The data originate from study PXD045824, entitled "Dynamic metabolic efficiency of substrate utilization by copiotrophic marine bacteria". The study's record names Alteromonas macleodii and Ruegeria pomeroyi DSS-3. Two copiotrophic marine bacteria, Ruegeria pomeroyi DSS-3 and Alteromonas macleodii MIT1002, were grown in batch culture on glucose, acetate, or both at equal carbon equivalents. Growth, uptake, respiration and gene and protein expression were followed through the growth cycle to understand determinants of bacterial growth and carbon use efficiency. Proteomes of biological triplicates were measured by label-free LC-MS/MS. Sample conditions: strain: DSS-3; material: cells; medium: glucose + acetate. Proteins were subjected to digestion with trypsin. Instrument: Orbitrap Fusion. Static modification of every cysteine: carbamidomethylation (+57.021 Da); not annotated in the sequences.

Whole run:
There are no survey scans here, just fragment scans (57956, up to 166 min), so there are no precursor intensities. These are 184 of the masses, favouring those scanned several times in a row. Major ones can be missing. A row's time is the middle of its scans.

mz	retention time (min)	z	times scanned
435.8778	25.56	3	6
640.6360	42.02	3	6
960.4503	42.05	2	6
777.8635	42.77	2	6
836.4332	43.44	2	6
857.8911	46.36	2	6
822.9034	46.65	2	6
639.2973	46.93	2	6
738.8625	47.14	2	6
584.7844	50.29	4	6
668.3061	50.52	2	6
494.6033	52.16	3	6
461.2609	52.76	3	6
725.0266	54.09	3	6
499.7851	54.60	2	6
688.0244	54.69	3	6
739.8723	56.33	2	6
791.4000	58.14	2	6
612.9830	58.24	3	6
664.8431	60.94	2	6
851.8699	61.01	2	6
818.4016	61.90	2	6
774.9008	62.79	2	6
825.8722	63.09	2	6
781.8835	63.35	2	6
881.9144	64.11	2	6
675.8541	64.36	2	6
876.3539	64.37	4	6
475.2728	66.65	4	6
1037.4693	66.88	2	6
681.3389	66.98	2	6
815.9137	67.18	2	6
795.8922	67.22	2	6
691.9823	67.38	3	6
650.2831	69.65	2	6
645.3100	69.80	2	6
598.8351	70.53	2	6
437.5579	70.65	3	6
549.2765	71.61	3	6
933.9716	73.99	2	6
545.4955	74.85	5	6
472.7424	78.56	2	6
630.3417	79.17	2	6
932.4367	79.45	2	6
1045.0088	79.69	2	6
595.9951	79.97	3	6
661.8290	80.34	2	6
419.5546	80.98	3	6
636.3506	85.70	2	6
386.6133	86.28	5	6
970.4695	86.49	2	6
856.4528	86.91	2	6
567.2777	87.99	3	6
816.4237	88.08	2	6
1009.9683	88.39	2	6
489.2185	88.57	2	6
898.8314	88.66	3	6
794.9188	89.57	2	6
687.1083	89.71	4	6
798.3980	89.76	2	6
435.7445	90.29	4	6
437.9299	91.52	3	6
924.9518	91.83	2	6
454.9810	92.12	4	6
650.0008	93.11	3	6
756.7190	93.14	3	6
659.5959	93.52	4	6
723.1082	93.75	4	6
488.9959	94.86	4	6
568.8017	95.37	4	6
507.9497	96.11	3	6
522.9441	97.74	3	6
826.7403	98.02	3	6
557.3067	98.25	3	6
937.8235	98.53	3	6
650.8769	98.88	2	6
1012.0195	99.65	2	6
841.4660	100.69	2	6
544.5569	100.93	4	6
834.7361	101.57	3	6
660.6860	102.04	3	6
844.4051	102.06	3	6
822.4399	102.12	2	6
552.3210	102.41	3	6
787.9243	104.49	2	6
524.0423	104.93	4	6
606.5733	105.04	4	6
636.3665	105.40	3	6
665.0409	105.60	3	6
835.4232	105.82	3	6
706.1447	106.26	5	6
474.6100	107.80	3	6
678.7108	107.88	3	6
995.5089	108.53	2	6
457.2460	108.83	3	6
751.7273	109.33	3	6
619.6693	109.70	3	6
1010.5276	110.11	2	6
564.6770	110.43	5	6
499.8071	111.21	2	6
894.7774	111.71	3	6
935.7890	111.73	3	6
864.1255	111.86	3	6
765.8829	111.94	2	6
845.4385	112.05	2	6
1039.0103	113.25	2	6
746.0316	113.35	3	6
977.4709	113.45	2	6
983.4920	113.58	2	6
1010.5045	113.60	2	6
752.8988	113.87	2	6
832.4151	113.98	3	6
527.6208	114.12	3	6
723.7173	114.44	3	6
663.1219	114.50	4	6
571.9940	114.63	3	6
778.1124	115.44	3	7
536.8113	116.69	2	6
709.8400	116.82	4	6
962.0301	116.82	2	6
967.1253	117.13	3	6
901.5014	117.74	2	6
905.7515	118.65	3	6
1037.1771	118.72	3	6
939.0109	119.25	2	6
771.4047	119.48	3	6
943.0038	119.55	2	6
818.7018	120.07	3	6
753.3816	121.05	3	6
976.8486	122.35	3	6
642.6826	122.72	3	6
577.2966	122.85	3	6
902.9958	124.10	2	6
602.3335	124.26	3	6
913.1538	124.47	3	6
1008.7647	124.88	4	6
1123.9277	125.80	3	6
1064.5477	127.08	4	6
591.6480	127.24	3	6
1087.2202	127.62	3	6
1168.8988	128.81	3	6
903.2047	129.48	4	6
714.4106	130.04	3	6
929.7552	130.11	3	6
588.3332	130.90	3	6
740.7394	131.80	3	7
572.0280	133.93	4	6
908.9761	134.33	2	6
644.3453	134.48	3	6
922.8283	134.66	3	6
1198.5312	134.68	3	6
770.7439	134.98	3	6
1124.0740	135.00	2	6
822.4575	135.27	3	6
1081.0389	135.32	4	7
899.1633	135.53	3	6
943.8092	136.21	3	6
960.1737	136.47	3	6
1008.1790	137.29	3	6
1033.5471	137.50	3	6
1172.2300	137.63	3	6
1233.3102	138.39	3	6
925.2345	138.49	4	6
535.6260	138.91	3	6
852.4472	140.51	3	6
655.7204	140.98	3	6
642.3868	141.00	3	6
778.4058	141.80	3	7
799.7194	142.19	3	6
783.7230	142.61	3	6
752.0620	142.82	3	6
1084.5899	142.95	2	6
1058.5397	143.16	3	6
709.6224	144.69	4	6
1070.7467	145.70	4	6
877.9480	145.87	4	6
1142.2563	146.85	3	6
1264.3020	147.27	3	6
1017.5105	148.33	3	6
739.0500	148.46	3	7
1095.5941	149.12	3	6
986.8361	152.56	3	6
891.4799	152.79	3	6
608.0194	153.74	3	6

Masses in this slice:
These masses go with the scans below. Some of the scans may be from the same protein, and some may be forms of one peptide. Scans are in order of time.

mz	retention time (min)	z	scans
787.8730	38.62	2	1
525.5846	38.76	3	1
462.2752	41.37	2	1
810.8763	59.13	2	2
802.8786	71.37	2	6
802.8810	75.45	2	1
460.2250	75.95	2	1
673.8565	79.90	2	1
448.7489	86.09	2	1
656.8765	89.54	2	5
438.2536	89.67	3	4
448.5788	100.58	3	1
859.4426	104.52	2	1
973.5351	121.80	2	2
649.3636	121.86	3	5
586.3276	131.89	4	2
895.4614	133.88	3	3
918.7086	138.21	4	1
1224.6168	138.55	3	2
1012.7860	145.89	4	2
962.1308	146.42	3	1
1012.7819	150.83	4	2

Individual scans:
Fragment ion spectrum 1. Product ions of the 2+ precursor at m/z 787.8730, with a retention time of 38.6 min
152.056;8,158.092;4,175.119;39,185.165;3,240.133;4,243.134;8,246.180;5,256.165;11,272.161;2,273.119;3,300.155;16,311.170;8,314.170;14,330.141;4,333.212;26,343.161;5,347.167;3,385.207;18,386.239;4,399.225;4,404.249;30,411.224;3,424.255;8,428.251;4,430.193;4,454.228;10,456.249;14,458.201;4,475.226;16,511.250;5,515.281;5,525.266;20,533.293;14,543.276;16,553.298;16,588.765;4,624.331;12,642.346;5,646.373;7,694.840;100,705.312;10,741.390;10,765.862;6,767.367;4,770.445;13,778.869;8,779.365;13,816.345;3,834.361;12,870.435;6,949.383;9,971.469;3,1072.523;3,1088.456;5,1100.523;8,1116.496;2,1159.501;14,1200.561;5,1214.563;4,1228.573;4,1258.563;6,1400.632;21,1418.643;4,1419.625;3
Proposed peptide: ADIVARDETEQGDR
Reliability: 99%
Annotation:
158.09 y1-NH3
175.12 y1
272.16 a3
273.12 y2-NH3
300.16 b3
330.14 y3-NH3
347.17 y3
399.23 b4
458.20 y4-NH3
475.23 y4
588.77 y10++
694.84 y12++
705.31 y6
741.39 b7
778.87 precursor-H2O++
779.37 precursor-NH3++
816.35 y7-H2O
834.36 y7
870.44 b8
949.38 y8
971.47 b9
1072.52 a10
1088.46 y9-NH3
1100.52 b10
1159.50 y10-NH3
1228.57 b11
1258.56 y11-NH3
1400.63 b13

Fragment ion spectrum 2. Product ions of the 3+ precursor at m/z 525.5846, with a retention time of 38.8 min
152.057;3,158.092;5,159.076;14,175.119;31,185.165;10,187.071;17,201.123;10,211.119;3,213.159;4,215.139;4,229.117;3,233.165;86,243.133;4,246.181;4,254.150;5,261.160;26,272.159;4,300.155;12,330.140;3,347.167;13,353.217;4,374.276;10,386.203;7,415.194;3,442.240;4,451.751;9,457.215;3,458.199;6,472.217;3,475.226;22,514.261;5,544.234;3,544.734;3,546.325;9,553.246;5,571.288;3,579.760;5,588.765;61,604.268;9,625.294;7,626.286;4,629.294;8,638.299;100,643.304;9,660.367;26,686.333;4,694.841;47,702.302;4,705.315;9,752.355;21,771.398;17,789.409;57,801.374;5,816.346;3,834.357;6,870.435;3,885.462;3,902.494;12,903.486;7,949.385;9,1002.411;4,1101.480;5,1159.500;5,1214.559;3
The same neutral mass as scan 1, at another charge and at about the same time. Shared peaks include scan 1's y1, y3, y4, y6, y7, y8, y10++ and y12++.
Proposed peptide: ADIVARDETEQGDR
Reliability: 99%
Annotation:
158.09 y1-NH3
159.08 a2
175.12 y1
185.17 int(IV-CO)
187.07 b2
201.12 int(DI-CO)
213.16 int(IV)
229.12 int(DI)
272.16 a3
300.16 b3
330.14 y3-NH3
347.17 y3
442.24 int(VARD)
457.22 y4-H2O
458.20 y4-NH3
472.22 int(ARDE)
475.23 y4
544.73 y9-NH3++
553.25 y9++
579.76 y10-H2O++
588.77 y10++
604.27 y5
629.29 y11-H2O++
638.30 y11++
643.30 b12++
686.33 y12-NH3++
694.84 y12++
705.32 y6
752.36 y13++
816.35 y7-H2O
834.36 y7
870.44 b8
949.39 y8
1159.50 y10-NH3
Probable co-eluting peptide: FLENGDKVK/2 at m/z 525.28, with y2 246.18, b2 261.16, y3 374.28, y5 546.33, y6 660.37, y7 789.41, y8 902.49

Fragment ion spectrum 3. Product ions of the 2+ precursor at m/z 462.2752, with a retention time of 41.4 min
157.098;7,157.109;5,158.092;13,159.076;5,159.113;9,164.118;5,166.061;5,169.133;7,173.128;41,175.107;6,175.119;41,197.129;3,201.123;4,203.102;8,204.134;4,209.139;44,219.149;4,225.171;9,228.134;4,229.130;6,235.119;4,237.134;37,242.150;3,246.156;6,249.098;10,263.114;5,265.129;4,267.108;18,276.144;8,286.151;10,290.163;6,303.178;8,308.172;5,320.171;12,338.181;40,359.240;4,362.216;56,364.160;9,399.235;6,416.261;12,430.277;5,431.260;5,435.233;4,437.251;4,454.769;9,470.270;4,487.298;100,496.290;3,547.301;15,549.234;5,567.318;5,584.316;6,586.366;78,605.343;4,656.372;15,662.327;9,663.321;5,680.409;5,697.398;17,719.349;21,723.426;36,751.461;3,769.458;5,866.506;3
Proposed peptide: TVHVALGAR
Reliability: 99%
Annotation:
157.11 y1-H2O
158.09 y1-NH3
173.13 a2
175.12 y1
201.12 b2
209.14 int(VH-CO)
229.13 y2-NH3
237.13 int(VH)
242.15 int(ALG)
246.16 y2
286.15 y3-NH3
303.18 y3
308.17 int(HVA)
320.17 b3-H2O
338.18 b3
362.22 y7++
399.24 y4-NH3
416.26 y4
437.25 b4
470.27 y5-NH3
487.30 y5
586.37 y6
723.43 y7

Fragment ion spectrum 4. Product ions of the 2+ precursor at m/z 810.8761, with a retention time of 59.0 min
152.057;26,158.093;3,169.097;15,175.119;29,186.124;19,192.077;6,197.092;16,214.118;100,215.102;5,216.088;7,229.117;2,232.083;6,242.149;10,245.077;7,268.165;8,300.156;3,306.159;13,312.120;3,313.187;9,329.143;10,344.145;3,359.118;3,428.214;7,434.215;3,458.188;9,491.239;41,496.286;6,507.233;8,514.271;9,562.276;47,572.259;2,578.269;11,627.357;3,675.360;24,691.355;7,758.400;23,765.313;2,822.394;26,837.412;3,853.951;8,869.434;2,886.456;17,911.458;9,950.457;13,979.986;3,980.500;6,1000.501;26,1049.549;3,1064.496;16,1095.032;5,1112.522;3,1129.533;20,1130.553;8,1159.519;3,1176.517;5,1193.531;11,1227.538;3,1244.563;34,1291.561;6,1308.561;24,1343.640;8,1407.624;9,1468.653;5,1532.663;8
Proposed peptide: VNVDENQM(+15.99)IAGQMR
Reliability: 99%
Annotation:
158.09 y1-NH3
175.12 y1
186.12 a2
197.09 b2-NH3
214.12 b2
215.10 int(VD)
242.15 int(IAG)
245.08 int(DE)
306.16 y2
313.19 b3
329.14 int(NVD)
344.15 int(VDE)
359.12 int(DEN)
428.21 b4
434.22 y3
458.19 int(NVDE)
491.24 y4
562.28 y5
675.36 y6
758.40 y7-CH4SO
822.39 y7
886.46 y8-CH4SO
950.46 y8
1000.50 y9-CH4SO
1064.50 y9
1129.53 y10-CH4SO
1176.52 y10-NH3
1193.53 y10
1244.56 y11-CH4SO
1308.56 y11
1343.64 y12-CH4SO
1407.62 y12

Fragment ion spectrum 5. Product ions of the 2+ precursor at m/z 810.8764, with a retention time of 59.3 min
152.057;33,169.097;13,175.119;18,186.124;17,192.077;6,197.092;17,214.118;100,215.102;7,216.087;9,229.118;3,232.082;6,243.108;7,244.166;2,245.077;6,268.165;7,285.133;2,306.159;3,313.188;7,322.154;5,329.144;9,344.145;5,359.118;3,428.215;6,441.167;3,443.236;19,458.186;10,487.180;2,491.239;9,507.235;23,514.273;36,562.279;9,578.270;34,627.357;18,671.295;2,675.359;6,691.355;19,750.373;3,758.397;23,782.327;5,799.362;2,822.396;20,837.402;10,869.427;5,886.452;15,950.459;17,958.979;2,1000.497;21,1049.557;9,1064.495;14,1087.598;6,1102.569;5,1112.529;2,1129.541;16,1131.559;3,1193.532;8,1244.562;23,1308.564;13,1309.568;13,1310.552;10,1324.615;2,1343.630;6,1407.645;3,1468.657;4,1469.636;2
Same precursor as scan 4 and at about the same time. A modification may sit on another residue here, which would move the fragments between the two sites. Shared peaks include scan 4's b4, y1, y7, y8, y9, y10, y11 and y12.
Proposed peptide: VNVDENQMIAGQM(+15.99)R
Reliability: 85%
Next best: VNVDENQM(+15.99)IAGQMR (prob. 15%)
Positional isomers that this scan does not fully resolve.
Annotation for the leading candidate:
175.12 y1
186.12 a2
197.09 b2-NH3
214.12 b2
215.10 int(VD)
243.11 int(NQ)
245.08 int(DE)
313.19 b3
322.15 y2
329.14 int(NVD)
344.15 int(VDE)
359.12 int(DEN)
428.22 b4
443.24 y4-CH4SO
458.19 int(NVDE)
487.18 int(DENQ)
507.24 y4
514.27 y5-CH4SO
578.27 y5
627.36 y6-CH4SO
671.30 b6
691.36 y6
758.40 y7-CH4SO
782.33 b7-NH3
799.36 b7
822.40 y7
886.45 y8-CH4SO
950.46 y8
1000.50 y9-CH4SO
1064.50 y9
1129.54 y10-CH4SO
1193.53 y10
1244.56 y11-CH4SO
1308.56 y11
1309.57 y11 M+1
1343.63 y12-CH4SO
1407.65 y12

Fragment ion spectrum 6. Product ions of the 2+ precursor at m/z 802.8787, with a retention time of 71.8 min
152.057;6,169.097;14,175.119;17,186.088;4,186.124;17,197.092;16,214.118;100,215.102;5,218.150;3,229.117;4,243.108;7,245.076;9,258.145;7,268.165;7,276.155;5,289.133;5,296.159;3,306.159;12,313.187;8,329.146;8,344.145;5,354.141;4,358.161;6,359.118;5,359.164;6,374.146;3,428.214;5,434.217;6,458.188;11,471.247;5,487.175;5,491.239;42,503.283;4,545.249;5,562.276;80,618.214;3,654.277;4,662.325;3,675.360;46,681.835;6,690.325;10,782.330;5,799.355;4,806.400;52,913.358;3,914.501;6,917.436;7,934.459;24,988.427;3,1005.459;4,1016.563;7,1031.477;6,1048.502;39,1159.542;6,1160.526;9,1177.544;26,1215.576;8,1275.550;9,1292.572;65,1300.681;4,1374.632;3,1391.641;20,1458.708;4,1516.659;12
Compared with scan 4, this peptide measures about 15.99 Da lighter. Recurring here: that scan's b3, b4, y1, y2, y3, y4, y5 and y6. Moved by the same mass: that scan's y7 to 806.40, y8 to 934.46, y9 to 1048.50, y10 to 1177.54, y11 to 1292.57.
Proposed peptide: VNVDENQMIAGQMR
Reliability: 99%
Annotation:
175.12 y1
186.09 int(GQ)
186.12 a2
197.09 b2-NH3
214.12 b2
215.10 int(VD)
243.11 int(NQ)
245.08 int(DE)
289.13 y2-NH3
296.16 b3-NH3
306.16 y2
313.19 b3
329.15 int(NVD)
344.15 int(VDE)
359.12 int(DEN)
374.15 int(NQM)
428.21 b4
434.22 y3
458.19 int(NVDE)
487.18 int(DENQ)
491.24 y4
545.25 y5-NH3
562.28 y5
654.28 b6-NH3
675.36 y6
782.33 b7-NH3
799.36 b7
806.40 y7
917.44 y8-NH3
934.46 y8
1031.48 y9-NH3
1048.50 y9
1159.54 y10-H2O
1160.53 y10-NH3
1177.54 y10
1275.55 y11-NH3
1292.57 y11
1391.64 y12
Probable co-eluting peptide: SRDLSMPGSGLGGIEK/2 at m/z 802.41, with y2 276.16, b3 359.16, y5 503.28, b6 690.33, b13 1215.58

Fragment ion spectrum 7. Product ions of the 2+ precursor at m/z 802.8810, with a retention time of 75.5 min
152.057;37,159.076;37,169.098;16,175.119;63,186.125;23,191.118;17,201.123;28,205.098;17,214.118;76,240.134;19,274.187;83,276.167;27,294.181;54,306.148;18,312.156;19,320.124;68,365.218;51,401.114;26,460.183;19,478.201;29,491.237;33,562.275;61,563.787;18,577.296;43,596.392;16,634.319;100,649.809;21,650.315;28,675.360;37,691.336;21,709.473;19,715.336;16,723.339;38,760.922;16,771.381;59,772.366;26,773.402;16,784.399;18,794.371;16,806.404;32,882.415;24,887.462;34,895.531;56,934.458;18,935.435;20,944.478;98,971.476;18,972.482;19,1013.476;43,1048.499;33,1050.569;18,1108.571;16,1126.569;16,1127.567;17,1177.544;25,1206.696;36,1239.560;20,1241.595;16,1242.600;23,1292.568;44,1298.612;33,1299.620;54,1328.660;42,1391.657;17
The same precursor as scan 6, but 4 min later. The peaks in common include that scan's y4, y5, y6, y7, y8, y9, y10 and y11.
Proposed peptide: VNVDENQMIAGQMR
Reliability: 99%
Annotation:
175.12 y1
186.13 a2
214.12 b2
491.24 y4
562.28 y5
675.36 y6
794.37 precursor-NH3++
806.40 y7
934.46 y8
1048.50 y9
1177.54 y10
1292.57 y11
Probable co-eluting peptide: SAFGDLNQHGPDAFK/2 at m/z 802.38, with b2 159.08, y2 294.18, y3 365.22, y5 577.30, y6 634.32, y7 771.38, y9 1013.48, y10 1126.57, y11 1241.60, y12 1298.61

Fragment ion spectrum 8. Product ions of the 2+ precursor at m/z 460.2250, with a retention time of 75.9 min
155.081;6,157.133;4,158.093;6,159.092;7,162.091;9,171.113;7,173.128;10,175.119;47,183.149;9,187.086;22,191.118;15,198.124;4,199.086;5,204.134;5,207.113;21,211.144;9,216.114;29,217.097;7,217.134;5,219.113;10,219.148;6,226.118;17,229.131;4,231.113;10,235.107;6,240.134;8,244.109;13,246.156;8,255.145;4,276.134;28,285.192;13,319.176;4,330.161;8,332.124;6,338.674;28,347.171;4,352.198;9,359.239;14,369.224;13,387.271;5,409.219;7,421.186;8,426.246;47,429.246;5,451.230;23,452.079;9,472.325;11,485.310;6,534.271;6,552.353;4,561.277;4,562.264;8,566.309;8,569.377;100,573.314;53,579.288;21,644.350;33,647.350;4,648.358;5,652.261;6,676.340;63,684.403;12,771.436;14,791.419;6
Proposed peptide: GWPQFER
Reliability: 98%
Annotation:
158.09 y1-NH3
159.09 Imm-W
175.12 y1
216.11 a2
244.11 b2
330.16 y5-NH3++
338.67 y5++
451.23 y3
561.28 y4-H2O
562.26 y4-NH3
579.29 y4
676.34 y5
Probable co-eluting peptide: FSDPLIAR/2 at m/z 459.76, with b2 235.11, y2 246.16, y3 359.24, y4 472.33, y5 569.38, y6 684.40, y7 771.44

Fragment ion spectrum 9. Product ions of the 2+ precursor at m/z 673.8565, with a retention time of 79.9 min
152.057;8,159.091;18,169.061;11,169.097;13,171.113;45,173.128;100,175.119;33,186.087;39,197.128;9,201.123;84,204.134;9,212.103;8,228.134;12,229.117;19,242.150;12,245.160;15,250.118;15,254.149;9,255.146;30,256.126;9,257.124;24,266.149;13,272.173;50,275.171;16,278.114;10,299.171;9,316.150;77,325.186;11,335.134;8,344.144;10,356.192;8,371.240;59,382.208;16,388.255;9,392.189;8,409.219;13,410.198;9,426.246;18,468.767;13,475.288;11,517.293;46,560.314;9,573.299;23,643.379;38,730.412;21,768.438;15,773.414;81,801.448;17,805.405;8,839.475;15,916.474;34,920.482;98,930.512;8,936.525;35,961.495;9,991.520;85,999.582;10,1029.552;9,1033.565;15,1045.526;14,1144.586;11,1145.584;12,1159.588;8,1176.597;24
Proposed peptide: GIGQAFVTSDVPR
Reliability: 99%
Annotation:
171.11 b2
175.12 y1
228.13 b3
255.15 y2-NH3
257.12 int(GQA)
272.17 y2
299.17 int(IGQ)
356.19 b4
371.24 y3
409.22 b5-H2O
410.20 b5-NH3
573.30 y5
773.41 y7
920.48 y8
991.52 y9
1176.60 y11
Probable co-eluting peptide: SLDIDASPASLAGK/2 at m/z 672.85, with b2 201.12, y2 204.13, y3 275.17, b3 316.15, y4 388.26, y5 475.29, y7 643.38, y8 730.41, y9 801.45, y10 916.47, y11 1029.55, y12 1144.59

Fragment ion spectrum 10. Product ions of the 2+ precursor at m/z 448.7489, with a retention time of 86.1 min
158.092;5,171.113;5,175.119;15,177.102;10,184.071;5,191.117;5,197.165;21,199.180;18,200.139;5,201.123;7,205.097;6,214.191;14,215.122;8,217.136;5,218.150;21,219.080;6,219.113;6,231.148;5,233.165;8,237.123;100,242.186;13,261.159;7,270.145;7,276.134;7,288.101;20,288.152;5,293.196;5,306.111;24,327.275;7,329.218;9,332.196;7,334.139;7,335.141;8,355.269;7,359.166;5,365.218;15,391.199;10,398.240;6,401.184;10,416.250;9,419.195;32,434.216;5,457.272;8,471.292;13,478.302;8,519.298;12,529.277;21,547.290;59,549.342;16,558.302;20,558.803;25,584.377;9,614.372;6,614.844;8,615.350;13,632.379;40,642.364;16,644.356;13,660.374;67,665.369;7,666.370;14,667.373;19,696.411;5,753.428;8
Proposed peptide: KLSSMIFA
Reliability: 99%
Annotation:
214.19 a2
219.11 y2-H2O
237.12 y2
242.19 b2
270.15 int(LSS-H2O)
288.10 int(SSM-H2O)
288.15 int(LSS)
306.11 int(SSM)
329.22 b3
332.20 y3-H2O
398.24 b4-H2O
416.25 b4
419.20 int(LSSM)
519.30 a5
529.28 b5-H2O
547.29 b5
632.38 a6
642.36 b6-H2O
660.37 b6
Probable co-eluting peptide: GSGFAIFAK/2 at m/z 449.24, with y2 218.15, y3 365.22, y4 478.30, y5 549.34, y6 696.41, y7 753.43

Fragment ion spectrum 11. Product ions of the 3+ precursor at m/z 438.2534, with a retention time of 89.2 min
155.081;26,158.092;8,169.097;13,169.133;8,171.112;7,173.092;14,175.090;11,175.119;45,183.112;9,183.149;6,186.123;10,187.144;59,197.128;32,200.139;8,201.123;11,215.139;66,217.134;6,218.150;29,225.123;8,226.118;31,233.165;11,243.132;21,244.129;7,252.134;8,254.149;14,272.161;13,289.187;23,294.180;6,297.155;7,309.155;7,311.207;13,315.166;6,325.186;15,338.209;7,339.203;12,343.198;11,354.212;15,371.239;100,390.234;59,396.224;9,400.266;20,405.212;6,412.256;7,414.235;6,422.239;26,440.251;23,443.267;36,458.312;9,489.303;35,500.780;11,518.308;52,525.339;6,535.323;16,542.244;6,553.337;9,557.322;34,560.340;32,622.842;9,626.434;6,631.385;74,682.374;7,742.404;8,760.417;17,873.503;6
Proposed peptide: TLGPALEAAVTAAK
Reliability: 99%
Annotation:
155.08 int(GP)
169.10 int(PA)
171.11 int(LG)
173.09 int(TA)
187.14 a2
197.13 b2-H2O
200.14 y2-H2O
201.12 y2-NH3
215.14 b2
218.15 y2
225.12 int(LE-H2O)
226.12 int(GPA)
243.13 int(LE)
244.13 int(TAA)
254.15 b3-H2O
272.16 b3
289.19 y3
339.20 int(LGPA)
343.20 int(AAVT)
390.23 y4
412.26 a5
422.24 b5-H2O
440.25 b5
489.30 y5
525.34 a6
535.32 b6-H2O
553.34 b6
560.34 y6
682.37 b7
742.40 y8-H2O
760.42 y8
873.50 y9

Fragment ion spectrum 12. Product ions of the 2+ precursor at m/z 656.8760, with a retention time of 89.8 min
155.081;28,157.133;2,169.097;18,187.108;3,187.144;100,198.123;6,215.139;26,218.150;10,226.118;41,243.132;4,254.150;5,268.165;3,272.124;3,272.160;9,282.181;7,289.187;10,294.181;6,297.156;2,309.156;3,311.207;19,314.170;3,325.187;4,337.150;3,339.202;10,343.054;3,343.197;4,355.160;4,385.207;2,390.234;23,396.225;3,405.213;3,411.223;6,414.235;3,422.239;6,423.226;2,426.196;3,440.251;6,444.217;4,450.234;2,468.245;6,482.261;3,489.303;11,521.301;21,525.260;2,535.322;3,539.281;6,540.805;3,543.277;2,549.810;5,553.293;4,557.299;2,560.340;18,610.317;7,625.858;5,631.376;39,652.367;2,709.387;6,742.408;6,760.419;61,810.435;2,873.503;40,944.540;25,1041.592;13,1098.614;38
The same neutral mass as scan 11, at another charge. The peaks in common include that scan's b5, y2, y3, y4, y5, y6, y8 and y9.
Proposed peptide: TLGPALEAAVTAAK
Reliability: 99%
Annotation:
155.08 int(GP)
169.10 int(PA)
187.14 a2
215.14 b2
218.15 y2
226.12 int(GPA)
243.13 int(LE)
254.15 b3-H2O
268.17 int(LGP)
272.12 int(EAA)
272.16 b3
282.18 int(PAL)
289.19 y3
314.17 int(ALE)
339.20 int(LGPA)
343.20 int(AAVT)
385.21 int(ALEA)
390.23 y4
411.22 int(PALE)
422.24 b5-H2O
440.25 b5
482.26 int(PALEA)
489.30 y5
521.30 y11++
535.32 b6-H2O
540.81 y12-H2O++
549.81 y12++
560.34 y6
631.38 y7
742.41 y8-H2O
760.42 y8
873.50 y9
944.54 y10
1041.59 y11
1098.61 y12

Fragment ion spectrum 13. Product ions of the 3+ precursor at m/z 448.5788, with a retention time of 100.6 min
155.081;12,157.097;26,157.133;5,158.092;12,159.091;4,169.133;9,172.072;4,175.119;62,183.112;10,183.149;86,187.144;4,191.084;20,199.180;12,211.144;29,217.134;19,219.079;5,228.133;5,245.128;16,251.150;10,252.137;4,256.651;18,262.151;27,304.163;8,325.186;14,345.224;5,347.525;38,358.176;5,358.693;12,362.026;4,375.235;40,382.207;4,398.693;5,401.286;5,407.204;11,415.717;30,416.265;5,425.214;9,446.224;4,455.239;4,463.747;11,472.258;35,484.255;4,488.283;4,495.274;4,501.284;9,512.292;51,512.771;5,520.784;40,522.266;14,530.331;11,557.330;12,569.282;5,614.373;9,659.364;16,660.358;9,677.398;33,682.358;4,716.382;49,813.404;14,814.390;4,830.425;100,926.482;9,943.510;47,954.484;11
Proposed peptide: GVFPLNGFHLSR
Reliability: 99%
Annotation:
157.10 b2
158.09 y1-NH3
172.07 int(NG)
175.12 y1
183.15 int(PL-CO)
211.14 int(PL)
217.13 int(FP-CO)
228.13 int(LN)
245.13 int(FP)
251.15 int(HL)
256.65 y4++
262.15 y2
304.16 b3
325.19 int(PLN)
347.53 y9+++
358.69 y6++
375.24 y3
382.21 int(PLNG)
407.20 y7-NH3++
415.72 y7++
455.24 int(GFHL)
463.75 y8-NH3++
472.26 y8++
512.29 y4
520.78 y9++
659.36 y5
716.38 y6
813.40 y7-NH3
830.43 y7
926.48 y8-NH3
943.51 y8

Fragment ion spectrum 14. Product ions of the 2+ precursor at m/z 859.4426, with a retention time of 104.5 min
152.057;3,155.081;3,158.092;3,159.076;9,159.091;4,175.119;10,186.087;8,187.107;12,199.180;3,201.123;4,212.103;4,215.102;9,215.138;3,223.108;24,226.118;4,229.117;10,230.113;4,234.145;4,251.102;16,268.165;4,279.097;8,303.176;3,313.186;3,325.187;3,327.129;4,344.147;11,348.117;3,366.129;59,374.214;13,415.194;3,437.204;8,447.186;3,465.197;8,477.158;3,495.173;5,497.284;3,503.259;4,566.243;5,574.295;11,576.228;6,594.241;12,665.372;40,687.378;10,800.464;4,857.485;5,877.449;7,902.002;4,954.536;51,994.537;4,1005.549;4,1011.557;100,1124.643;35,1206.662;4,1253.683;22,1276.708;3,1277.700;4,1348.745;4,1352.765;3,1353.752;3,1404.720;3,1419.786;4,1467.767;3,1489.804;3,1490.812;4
Proposed peptide: SYDVEIGPGLIAEAGAR
Reliability: 99%
Annotation:
155.08 int(GP)
158.09 y1-NH3
175.12 y1
187.11 int(DV-CO)
201.12 int(VE-CO)
212.10 int(GPG)
215.10 int(DV)
223.11 a2
229.12 int(VE)
251.10 b2
268.17 int(IGP)
279.10 int(YD)
303.18 y3
325.19 int(IGPG)
344.15 int(DVE)
348.12 b3-H2O
366.13 b3
374.21 y4
437.20 a4
447.19 b4-H2O
465.20 b4
503.26 y5
566.24 a5
574.30 y6
576.23 b5-H2O
594.24 b5
687.38 y7
800.46 y8
857.49 y9
954.54 y10
994.54 y11-NH3
1011.56 y11
1124.64 y12
1253.68 y13
1467.77 y15
Probable co-eluting peptide: SAANADELGAALAAAATVKPDPAPGPAR/3 at m/z 858.45, with b2 159.08, b3 230.11, b5 415.19, y5 497.28, y7 665.37, y9 877.45, y10 1005.55, y16 1489.80

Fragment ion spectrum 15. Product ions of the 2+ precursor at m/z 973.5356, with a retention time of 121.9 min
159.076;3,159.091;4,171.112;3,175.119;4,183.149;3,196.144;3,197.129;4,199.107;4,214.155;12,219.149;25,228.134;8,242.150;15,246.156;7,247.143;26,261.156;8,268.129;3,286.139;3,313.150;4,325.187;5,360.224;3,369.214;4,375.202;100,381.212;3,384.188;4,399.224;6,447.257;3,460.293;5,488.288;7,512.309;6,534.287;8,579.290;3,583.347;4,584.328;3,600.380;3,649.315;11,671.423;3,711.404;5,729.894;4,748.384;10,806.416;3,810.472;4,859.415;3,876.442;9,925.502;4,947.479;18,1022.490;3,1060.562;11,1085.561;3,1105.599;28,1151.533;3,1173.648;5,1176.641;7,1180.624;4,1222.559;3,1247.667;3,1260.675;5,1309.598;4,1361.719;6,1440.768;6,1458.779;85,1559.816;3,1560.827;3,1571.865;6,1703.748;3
Proposed peptide: FVQIPTSLLAQVDSSVGGK
Reliability: 99%
Annotation:
171.11 int(PT-CO)
199.11 int(PT)
214.16 int(QI-CO)
219.15 a2
228.13 int(VQ)
242.15 int(QI)
247.14 b2
261.16 y3
268.13 int(PTS-H2O)
286.14 int(PTS)
360.22 y4
375.20 b3
399.22 int(IPTS)
447.26 y5
460.29 a4
488.29 b4
512.31 int(PTSLL)
534.29 y6
583.35 int(PTSLLA)
649.32 y7
729.89 y15++
748.38 y8
859.42 y9-NH3
876.44 y9
947.48 y10
1060.56 y11
1173.65 y12
1260.68 y13
1361.72 y14
1440.77 y15-H2O
1458.78 y15
1571.87 y16
Probable co-eluting peptide: TGLPLNMKPAFWPTNAAPSSYAIIAAGR/3 at m/z 972.51, with b2 159.08, y1 175.12, b4 369.21, y6 600.38, y7 671.42, y11 1105.60, y12 1176.64, y13 1247.67, y16 1559.82

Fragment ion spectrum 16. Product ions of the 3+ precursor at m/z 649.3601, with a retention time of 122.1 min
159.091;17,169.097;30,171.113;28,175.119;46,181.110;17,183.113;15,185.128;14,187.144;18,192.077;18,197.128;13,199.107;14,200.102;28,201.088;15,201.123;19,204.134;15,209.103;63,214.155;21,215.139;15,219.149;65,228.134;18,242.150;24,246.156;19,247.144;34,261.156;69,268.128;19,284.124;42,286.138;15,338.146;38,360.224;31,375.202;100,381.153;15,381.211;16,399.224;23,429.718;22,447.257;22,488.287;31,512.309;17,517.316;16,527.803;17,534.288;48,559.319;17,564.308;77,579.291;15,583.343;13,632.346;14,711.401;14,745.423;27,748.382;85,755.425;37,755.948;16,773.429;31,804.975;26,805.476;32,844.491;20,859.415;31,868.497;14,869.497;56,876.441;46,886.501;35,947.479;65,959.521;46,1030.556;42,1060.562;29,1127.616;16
The same neutral mass as scan 15, at another charge and at about the same time. Recurring here: that scan's y3, y4, y5, y6, y8, y9, y10 and y11.
Proposed peptide: FVQIPTSLLAQVDSSVGGK
Reliability: 99%
Annotation:
171.11 int(PT-CO)
183.11 int(SL-H2O)
185.13 int(LA)
199.11 int(PT)
200.10 int(AQ)
201.12 int(SL)
204.13 y2
214.16 int(QI-CO)
219.15 a2
228.13 int(VQ)
242.15 int(QI)
247.14 b2
261.16 y3
268.13 int(PTS-H2O)
286.14 int(PTS)
360.22 y4
375.20 b3
399.22 int(IPTS)
429.72 y9-H2O++
447.26 y5
488.29 b4
512.31 int(PTSLL)
534.29 y6
583.34 int(PTSLLA)
748.38 y8
859.42 y9-NH3
868.50 b8-H2O
876.44 y9
886.50 b8
947.48 y10
1060.56 y11

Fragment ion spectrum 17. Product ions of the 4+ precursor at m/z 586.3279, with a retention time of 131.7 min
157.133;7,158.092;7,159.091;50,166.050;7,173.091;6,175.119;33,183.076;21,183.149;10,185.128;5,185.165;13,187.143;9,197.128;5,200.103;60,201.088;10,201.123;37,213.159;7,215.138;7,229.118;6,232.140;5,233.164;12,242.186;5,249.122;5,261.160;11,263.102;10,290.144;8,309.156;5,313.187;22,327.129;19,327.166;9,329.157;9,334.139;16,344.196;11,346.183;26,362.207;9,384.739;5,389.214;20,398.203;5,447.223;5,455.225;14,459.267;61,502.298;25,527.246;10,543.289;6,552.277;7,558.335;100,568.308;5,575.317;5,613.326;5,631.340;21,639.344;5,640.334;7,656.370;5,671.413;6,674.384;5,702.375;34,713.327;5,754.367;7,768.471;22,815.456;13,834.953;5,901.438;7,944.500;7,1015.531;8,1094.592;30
Proposed peptide: AQLFTIFDALKPNDPIVLNGR
Reliability: 99%
Annotation:
157.13 int(AL-CO)
158.09 y1-NH3
175.12 y1
183.08 b2-NH3
185.13 int(AL)
185.17 int(IV-CO)
187.14 int(TI-CO)
197.13 int(TI-H2O)
200.10 b2
213.16 int(IV)
215.14 int(TI)
232.14 y2
233.16 int(LF-CO)
242.19 int(LK)
249.12 int(FT)
261.16 int(LF)
263.10 int(FD)
313.19 b3
327.13 int(PND)
329.16 y3-NH3
334.14 int(FDA)
344.20 int(LFT-H2O)
346.18 y3
362.21 int(LFT)
384.74 y7++
447.22 int(IFDA)
455.23 int(KPND)
459.27 y4
543.29 b5-H2O
558.34 y5
656.37 b6-H2O
671.41 y6
674.38 b6
768.47 y7
834.95 y15++
1094.59 y10

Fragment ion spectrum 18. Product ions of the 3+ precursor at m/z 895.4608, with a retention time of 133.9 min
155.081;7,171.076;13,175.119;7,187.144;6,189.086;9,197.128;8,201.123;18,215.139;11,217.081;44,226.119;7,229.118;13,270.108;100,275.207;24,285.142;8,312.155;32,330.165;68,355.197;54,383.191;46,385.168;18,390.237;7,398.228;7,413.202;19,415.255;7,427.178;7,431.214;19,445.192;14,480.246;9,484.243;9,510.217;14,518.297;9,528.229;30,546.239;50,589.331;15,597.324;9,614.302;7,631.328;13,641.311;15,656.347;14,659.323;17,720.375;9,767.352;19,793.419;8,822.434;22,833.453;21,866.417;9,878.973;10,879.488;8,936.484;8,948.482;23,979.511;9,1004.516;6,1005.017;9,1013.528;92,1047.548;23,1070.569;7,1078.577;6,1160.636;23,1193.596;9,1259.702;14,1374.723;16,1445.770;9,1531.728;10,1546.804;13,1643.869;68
Proposed peptide: TDLTDIPGDLPTADVLVDLMAQDKK
Reliability: 99%
Annotation:
155.08 int(PG)
187.14 int(LT-CO)
189.09 a2
197.13 int(LT-H2O)
201.12 int(DL-CO)
215.14 int(LT)
217.08 b2
229.12 int(DL)
270.11 int(PGD)
275.21 y2
312.16 b3-H2O
330.17 b3
383.19 int(DIPG)
385.17 int(PTAD)
390.24 y3
413.20 b4-H2O
431.21 b4
445.19 int(DLTD)
480.25 int(PGDLP)
484.24 int(PTADV)
518.30 y4
528.23 b5-H2O
546.24 b5
589.33 y5
597.32 int(PTADVL)
631.33 a6
641.31 b6-H2O
659.32 b6
720.38 y6
822.43 y15++
833.45 y7
878.97 y16++
936.48 y17++
948.48 y8
1004.52 y19-H2O++
1005.02 y19-NH3++
1013.53 y19++
1047.55 y9
1160.64 y10
1259.70 y11
1374.72 y12
1445.77 y13
1546.80 y14
1643.87 y15

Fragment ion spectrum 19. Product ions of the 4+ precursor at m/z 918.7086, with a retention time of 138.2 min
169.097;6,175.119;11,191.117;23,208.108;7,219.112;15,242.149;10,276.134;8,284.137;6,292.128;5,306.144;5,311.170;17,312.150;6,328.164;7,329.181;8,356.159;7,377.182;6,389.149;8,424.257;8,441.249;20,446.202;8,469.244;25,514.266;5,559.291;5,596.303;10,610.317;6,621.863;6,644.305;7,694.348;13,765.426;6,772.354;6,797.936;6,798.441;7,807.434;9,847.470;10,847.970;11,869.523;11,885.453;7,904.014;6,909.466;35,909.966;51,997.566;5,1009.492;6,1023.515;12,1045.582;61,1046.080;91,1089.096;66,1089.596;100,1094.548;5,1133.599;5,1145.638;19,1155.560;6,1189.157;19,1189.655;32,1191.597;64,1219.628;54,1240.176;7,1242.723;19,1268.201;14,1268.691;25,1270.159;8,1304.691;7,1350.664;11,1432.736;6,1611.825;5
Proposed peptide: IQSIPTVYAFYQGQPVDGFQGALPASEISAFVDR
Reliability: 90%
Annotation:
175.12 y1
242.15 b2
311.17 b3-H2O
329.18 b3
424.26 b4-H2O
596.30 y11++
694.35 y6
807.43 y7
1023.52 y9
1094.55 y10
1191.60 y11
1304.69 y12
1432.74 y14

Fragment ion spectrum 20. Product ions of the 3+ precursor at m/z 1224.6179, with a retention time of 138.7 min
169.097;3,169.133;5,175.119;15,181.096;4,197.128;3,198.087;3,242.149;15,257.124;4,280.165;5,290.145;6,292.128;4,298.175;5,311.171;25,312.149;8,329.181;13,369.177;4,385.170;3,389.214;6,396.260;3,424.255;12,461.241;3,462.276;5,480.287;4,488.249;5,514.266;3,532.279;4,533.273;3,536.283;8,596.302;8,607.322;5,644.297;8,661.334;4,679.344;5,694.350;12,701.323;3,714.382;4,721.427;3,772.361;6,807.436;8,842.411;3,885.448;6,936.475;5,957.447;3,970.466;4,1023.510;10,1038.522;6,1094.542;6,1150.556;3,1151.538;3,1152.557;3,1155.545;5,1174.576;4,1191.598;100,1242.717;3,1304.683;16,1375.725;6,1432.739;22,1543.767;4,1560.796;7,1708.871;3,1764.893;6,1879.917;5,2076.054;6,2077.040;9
The same neutral mass as scan 19, in a different charge state and at about the same time. The peaks in common include that scan's y6, y7, y9, y10, y11, y11++, y12 and y14.
Proposed peptide: IQSIPTVYAFYQGQPVDGFQGALPASEISAFVDR
Reliability: 99%
Annotation:
169.10 int(PA)
169.13 int(PV-CO)
175.12 y1
197.13 int(PV)
242.15 b2
257.12 int(QGA)
280.17 int(SIP-H2O)
290.15 y2
292.13 int(YQ)
298.18 int(SIP)
311.17 b3-H2O
329.18 b3
369.18 int(PVDG)
385.17 int(PASE)
389.21 y3
424.26 b4-H2O
461.24 int(PTVY)
532.28 int(PTVYA)
536.28 y4
596.30 y11++
607.32 y5
679.34 int(PTVYAF)
694.35 y6
721.43 b7-H2O
807.44 y7
936.48 y8
1023.51 y9
1038.52 y20++
1094.54 y10
1174.58 y11-NH3
1191.60 y11
1304.68 y12
1375.73 y13
1432.74 y14
1543.77 y15-NH3
1560.80 y15
1764.89 y17
1879.92 y18
2076.05 y20

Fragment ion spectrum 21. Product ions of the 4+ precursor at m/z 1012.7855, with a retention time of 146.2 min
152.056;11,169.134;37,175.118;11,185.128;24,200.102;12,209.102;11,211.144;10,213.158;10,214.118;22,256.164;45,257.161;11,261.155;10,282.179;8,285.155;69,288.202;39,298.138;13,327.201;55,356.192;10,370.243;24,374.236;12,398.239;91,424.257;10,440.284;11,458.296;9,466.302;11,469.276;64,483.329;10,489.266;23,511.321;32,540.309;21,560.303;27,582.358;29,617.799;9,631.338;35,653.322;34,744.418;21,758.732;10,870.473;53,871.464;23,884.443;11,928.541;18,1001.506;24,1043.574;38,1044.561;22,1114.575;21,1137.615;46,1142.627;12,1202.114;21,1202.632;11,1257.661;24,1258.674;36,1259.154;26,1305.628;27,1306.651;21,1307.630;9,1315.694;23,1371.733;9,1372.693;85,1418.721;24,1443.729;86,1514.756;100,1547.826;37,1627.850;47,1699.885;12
Proposed peptide: AHIALGDLDQAEAILNGAPAEISTKPELEAAHAQLELAR picked at isotope +1
Reliability: 35%
Next best: AHIALGDLDQAEAILN(+0.98)GAPAEISTKPELEAAHAQLELAR (prob. 25%)
The 1 Da shift has two readings: isotope or deamidation.
Annotation for the leading candidate:
175.12 y1
209.10 b2
285.16 int(LNG)
298.14 int(PAE)
327.20 int(TKP)
356.19 int(LNGA)
398.24 int(ILNG)
540.31 y10++
617.80 b12++
653.32 b13++
758.73 y21+++
1044.56 y19-H2O++
1137.62 y21++
1258.67 y24++
1305.63 b13
1371.73 y26++
1418.72 b14
1514.76 b15-NH3
1547.83 y14
1627.85 b16-H2O

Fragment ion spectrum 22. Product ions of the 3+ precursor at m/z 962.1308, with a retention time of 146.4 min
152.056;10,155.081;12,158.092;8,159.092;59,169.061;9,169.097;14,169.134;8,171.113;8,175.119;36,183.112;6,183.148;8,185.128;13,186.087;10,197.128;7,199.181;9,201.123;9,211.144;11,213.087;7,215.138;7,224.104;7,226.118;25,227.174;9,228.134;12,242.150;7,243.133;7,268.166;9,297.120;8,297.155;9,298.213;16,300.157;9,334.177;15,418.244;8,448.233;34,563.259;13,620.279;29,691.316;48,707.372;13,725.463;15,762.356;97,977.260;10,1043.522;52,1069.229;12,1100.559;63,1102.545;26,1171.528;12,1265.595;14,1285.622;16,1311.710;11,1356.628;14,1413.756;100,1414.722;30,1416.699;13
Proposed peptide: YGLLGDAAFFDWLEGQGPALAAGDMAAR picked at isotope +1
Reliability: 90%
Annotation:
155.08 int(GP)
158.09 y1-NH3
159.09 Imm-W
169.10 int(PA)
171.11 int(GL)
175.12 y1
185.13 int(AL)
186.09 int(GQ)
199.18 int(LL-CO)
215.14 int(LE-CO)
226.12 int(GPA)
227.17 int(LL)
243.13 int(LE)
300.16 int(LEG)
334.18 b3
448.23 y4
563.26 y5
620.28 y6
691.32 y7
762.36 y8
1043.52 y11
1100.56 y12
1285.62 y14
1356.63 b12

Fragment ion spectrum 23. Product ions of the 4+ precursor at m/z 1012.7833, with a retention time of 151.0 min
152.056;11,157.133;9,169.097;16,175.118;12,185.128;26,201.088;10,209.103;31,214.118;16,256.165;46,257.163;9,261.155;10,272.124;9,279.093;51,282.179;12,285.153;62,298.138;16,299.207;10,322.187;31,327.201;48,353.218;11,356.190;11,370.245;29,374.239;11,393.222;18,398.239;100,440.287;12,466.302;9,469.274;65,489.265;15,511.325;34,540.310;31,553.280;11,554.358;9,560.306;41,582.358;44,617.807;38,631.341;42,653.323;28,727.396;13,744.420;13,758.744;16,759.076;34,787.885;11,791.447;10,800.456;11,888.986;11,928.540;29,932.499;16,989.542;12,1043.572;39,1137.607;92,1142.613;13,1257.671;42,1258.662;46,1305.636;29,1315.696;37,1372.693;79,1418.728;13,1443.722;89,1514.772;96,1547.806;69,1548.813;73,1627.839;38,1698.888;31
Proposed peptide: AHIALGDLDQAEAILNGAPAEISTKPELEAAHAQLELAR picked at isotope +1
Reliability: 75%
Next best: AHIALGDLDQAEAILN(+0.98)GAPAEISTKPELEAAHAQLELAR (prob. 15%)
The 1 Da shift has two readings: isotope or deamidation.
Annotation for the leading candidate:
175.12 y1
209.10 b2
272.12 int(AEA)
285.15 int(LNG)
298.14 int(PAE)
322.19 b3
327.20 int(TKP)
356.19 int(LNGA)
393.22 b4
398.24 int(ILNG)
469.27 y8++
540.31 y10++
553.28 b11++
617.81 b12++
653.32 b13++
758.74 y21+++
759.08 y21+++ M+1
791.45 b8
800.46 y7
888.99 y16++
932.50 y17++
1137.61 y21++
1258.66 y24++
1305.64 b13
1418.73 b14
1514.77 b15-NH3
1547.81 y14
1548.81 y14 M+1
1627.84 b16-H2O

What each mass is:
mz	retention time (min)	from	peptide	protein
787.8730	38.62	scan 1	ADIVARDETEQGDR	aroB
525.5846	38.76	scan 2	ADIVARDETEQGDR	aroB
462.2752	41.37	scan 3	TVHVALGAR	aroB
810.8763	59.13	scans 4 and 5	VNVDENQM(+15.99)IAGQMR	Thioredoxin (Q5LMY9)
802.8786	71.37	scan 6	VNVDENQMIAGQMR	Thioredoxin (Q5LMY9)
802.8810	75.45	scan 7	VNVDENQMIAGQMR	Thioredoxin (Q5LMY9)
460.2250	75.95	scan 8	GWPQFER	aroB
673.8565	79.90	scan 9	GIGQAFVTSDVPR	aroB
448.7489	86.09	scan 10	KLSSMIFA	Thioredoxin (Q5LMY9)
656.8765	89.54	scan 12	TLGPALEAAVTAAK	Thioredoxin (Q5LMY9)
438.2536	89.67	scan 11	TLGPALEAAVTAAK	Thioredoxin (Q5LMY9)
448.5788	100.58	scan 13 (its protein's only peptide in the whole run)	GVFPLNGFHLSR	aat (rests on one peptide)
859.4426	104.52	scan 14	SYDVEIGPGLIAEAGAR	aroB
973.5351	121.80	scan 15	FVQIPTSLLAQVDSSVGGK	aroB
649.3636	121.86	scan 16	FVQIPTSLLAQVDSSVGGK	aroB
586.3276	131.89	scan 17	AQLFTIFDALKPNDPIVLNGR	Thioredoxin (Q5LMY9)
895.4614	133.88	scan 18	TDLTDIPGDLPTADVLVDLMAQDKK	aroB
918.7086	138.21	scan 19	IQSIPTVYAFYQGQPVDGFQGALPASEISAFVDR	Thioredoxin (Q5LMY9)
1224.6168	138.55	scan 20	IQSIPTVYAFYQGQPVDGFQGALPASEISAFVDR	Thioredoxin (Q5LMY9)
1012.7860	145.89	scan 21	AHIALGDLDQAEAILNGAPAEISTKPELEAAHAQLELAR picked at isotope +1 (only a guess)	Thioredoxin (Q5LMY9), if the peptide is right
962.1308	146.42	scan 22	YGLLGDAAFFDWLEGQGPALAAGDMAAR picked at isotope +1	aroB
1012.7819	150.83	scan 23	AHIALGDLDQAEAILNGAPAEISTKPELEAAHAQLELAR picked at isotope +1 (uncertain)	Thioredoxin (Q5LMY9)

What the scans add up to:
- Scans 1, 2, 3, 8, 9, 14, 15, 16, 18 and 22: 8 peptides of 3-dehydroquinate synthase (aroB, Q5LSX9). These scans cover residues 4-29, 79-85, 126-144, 190-217, 229-242, 307-331 and 344-356 of its 370 residues.
- Scans 4, 5, 6, 7, 10, 11, 12, 17, 19, 20 and 23: 6 peptides of Thioredoxin (SPO3423, Q5LMY9). These scans cover residues 50-63, 71-118, 175-213, 275-295 and 297-304 of its 304 residues. Scan 21 may belong here too.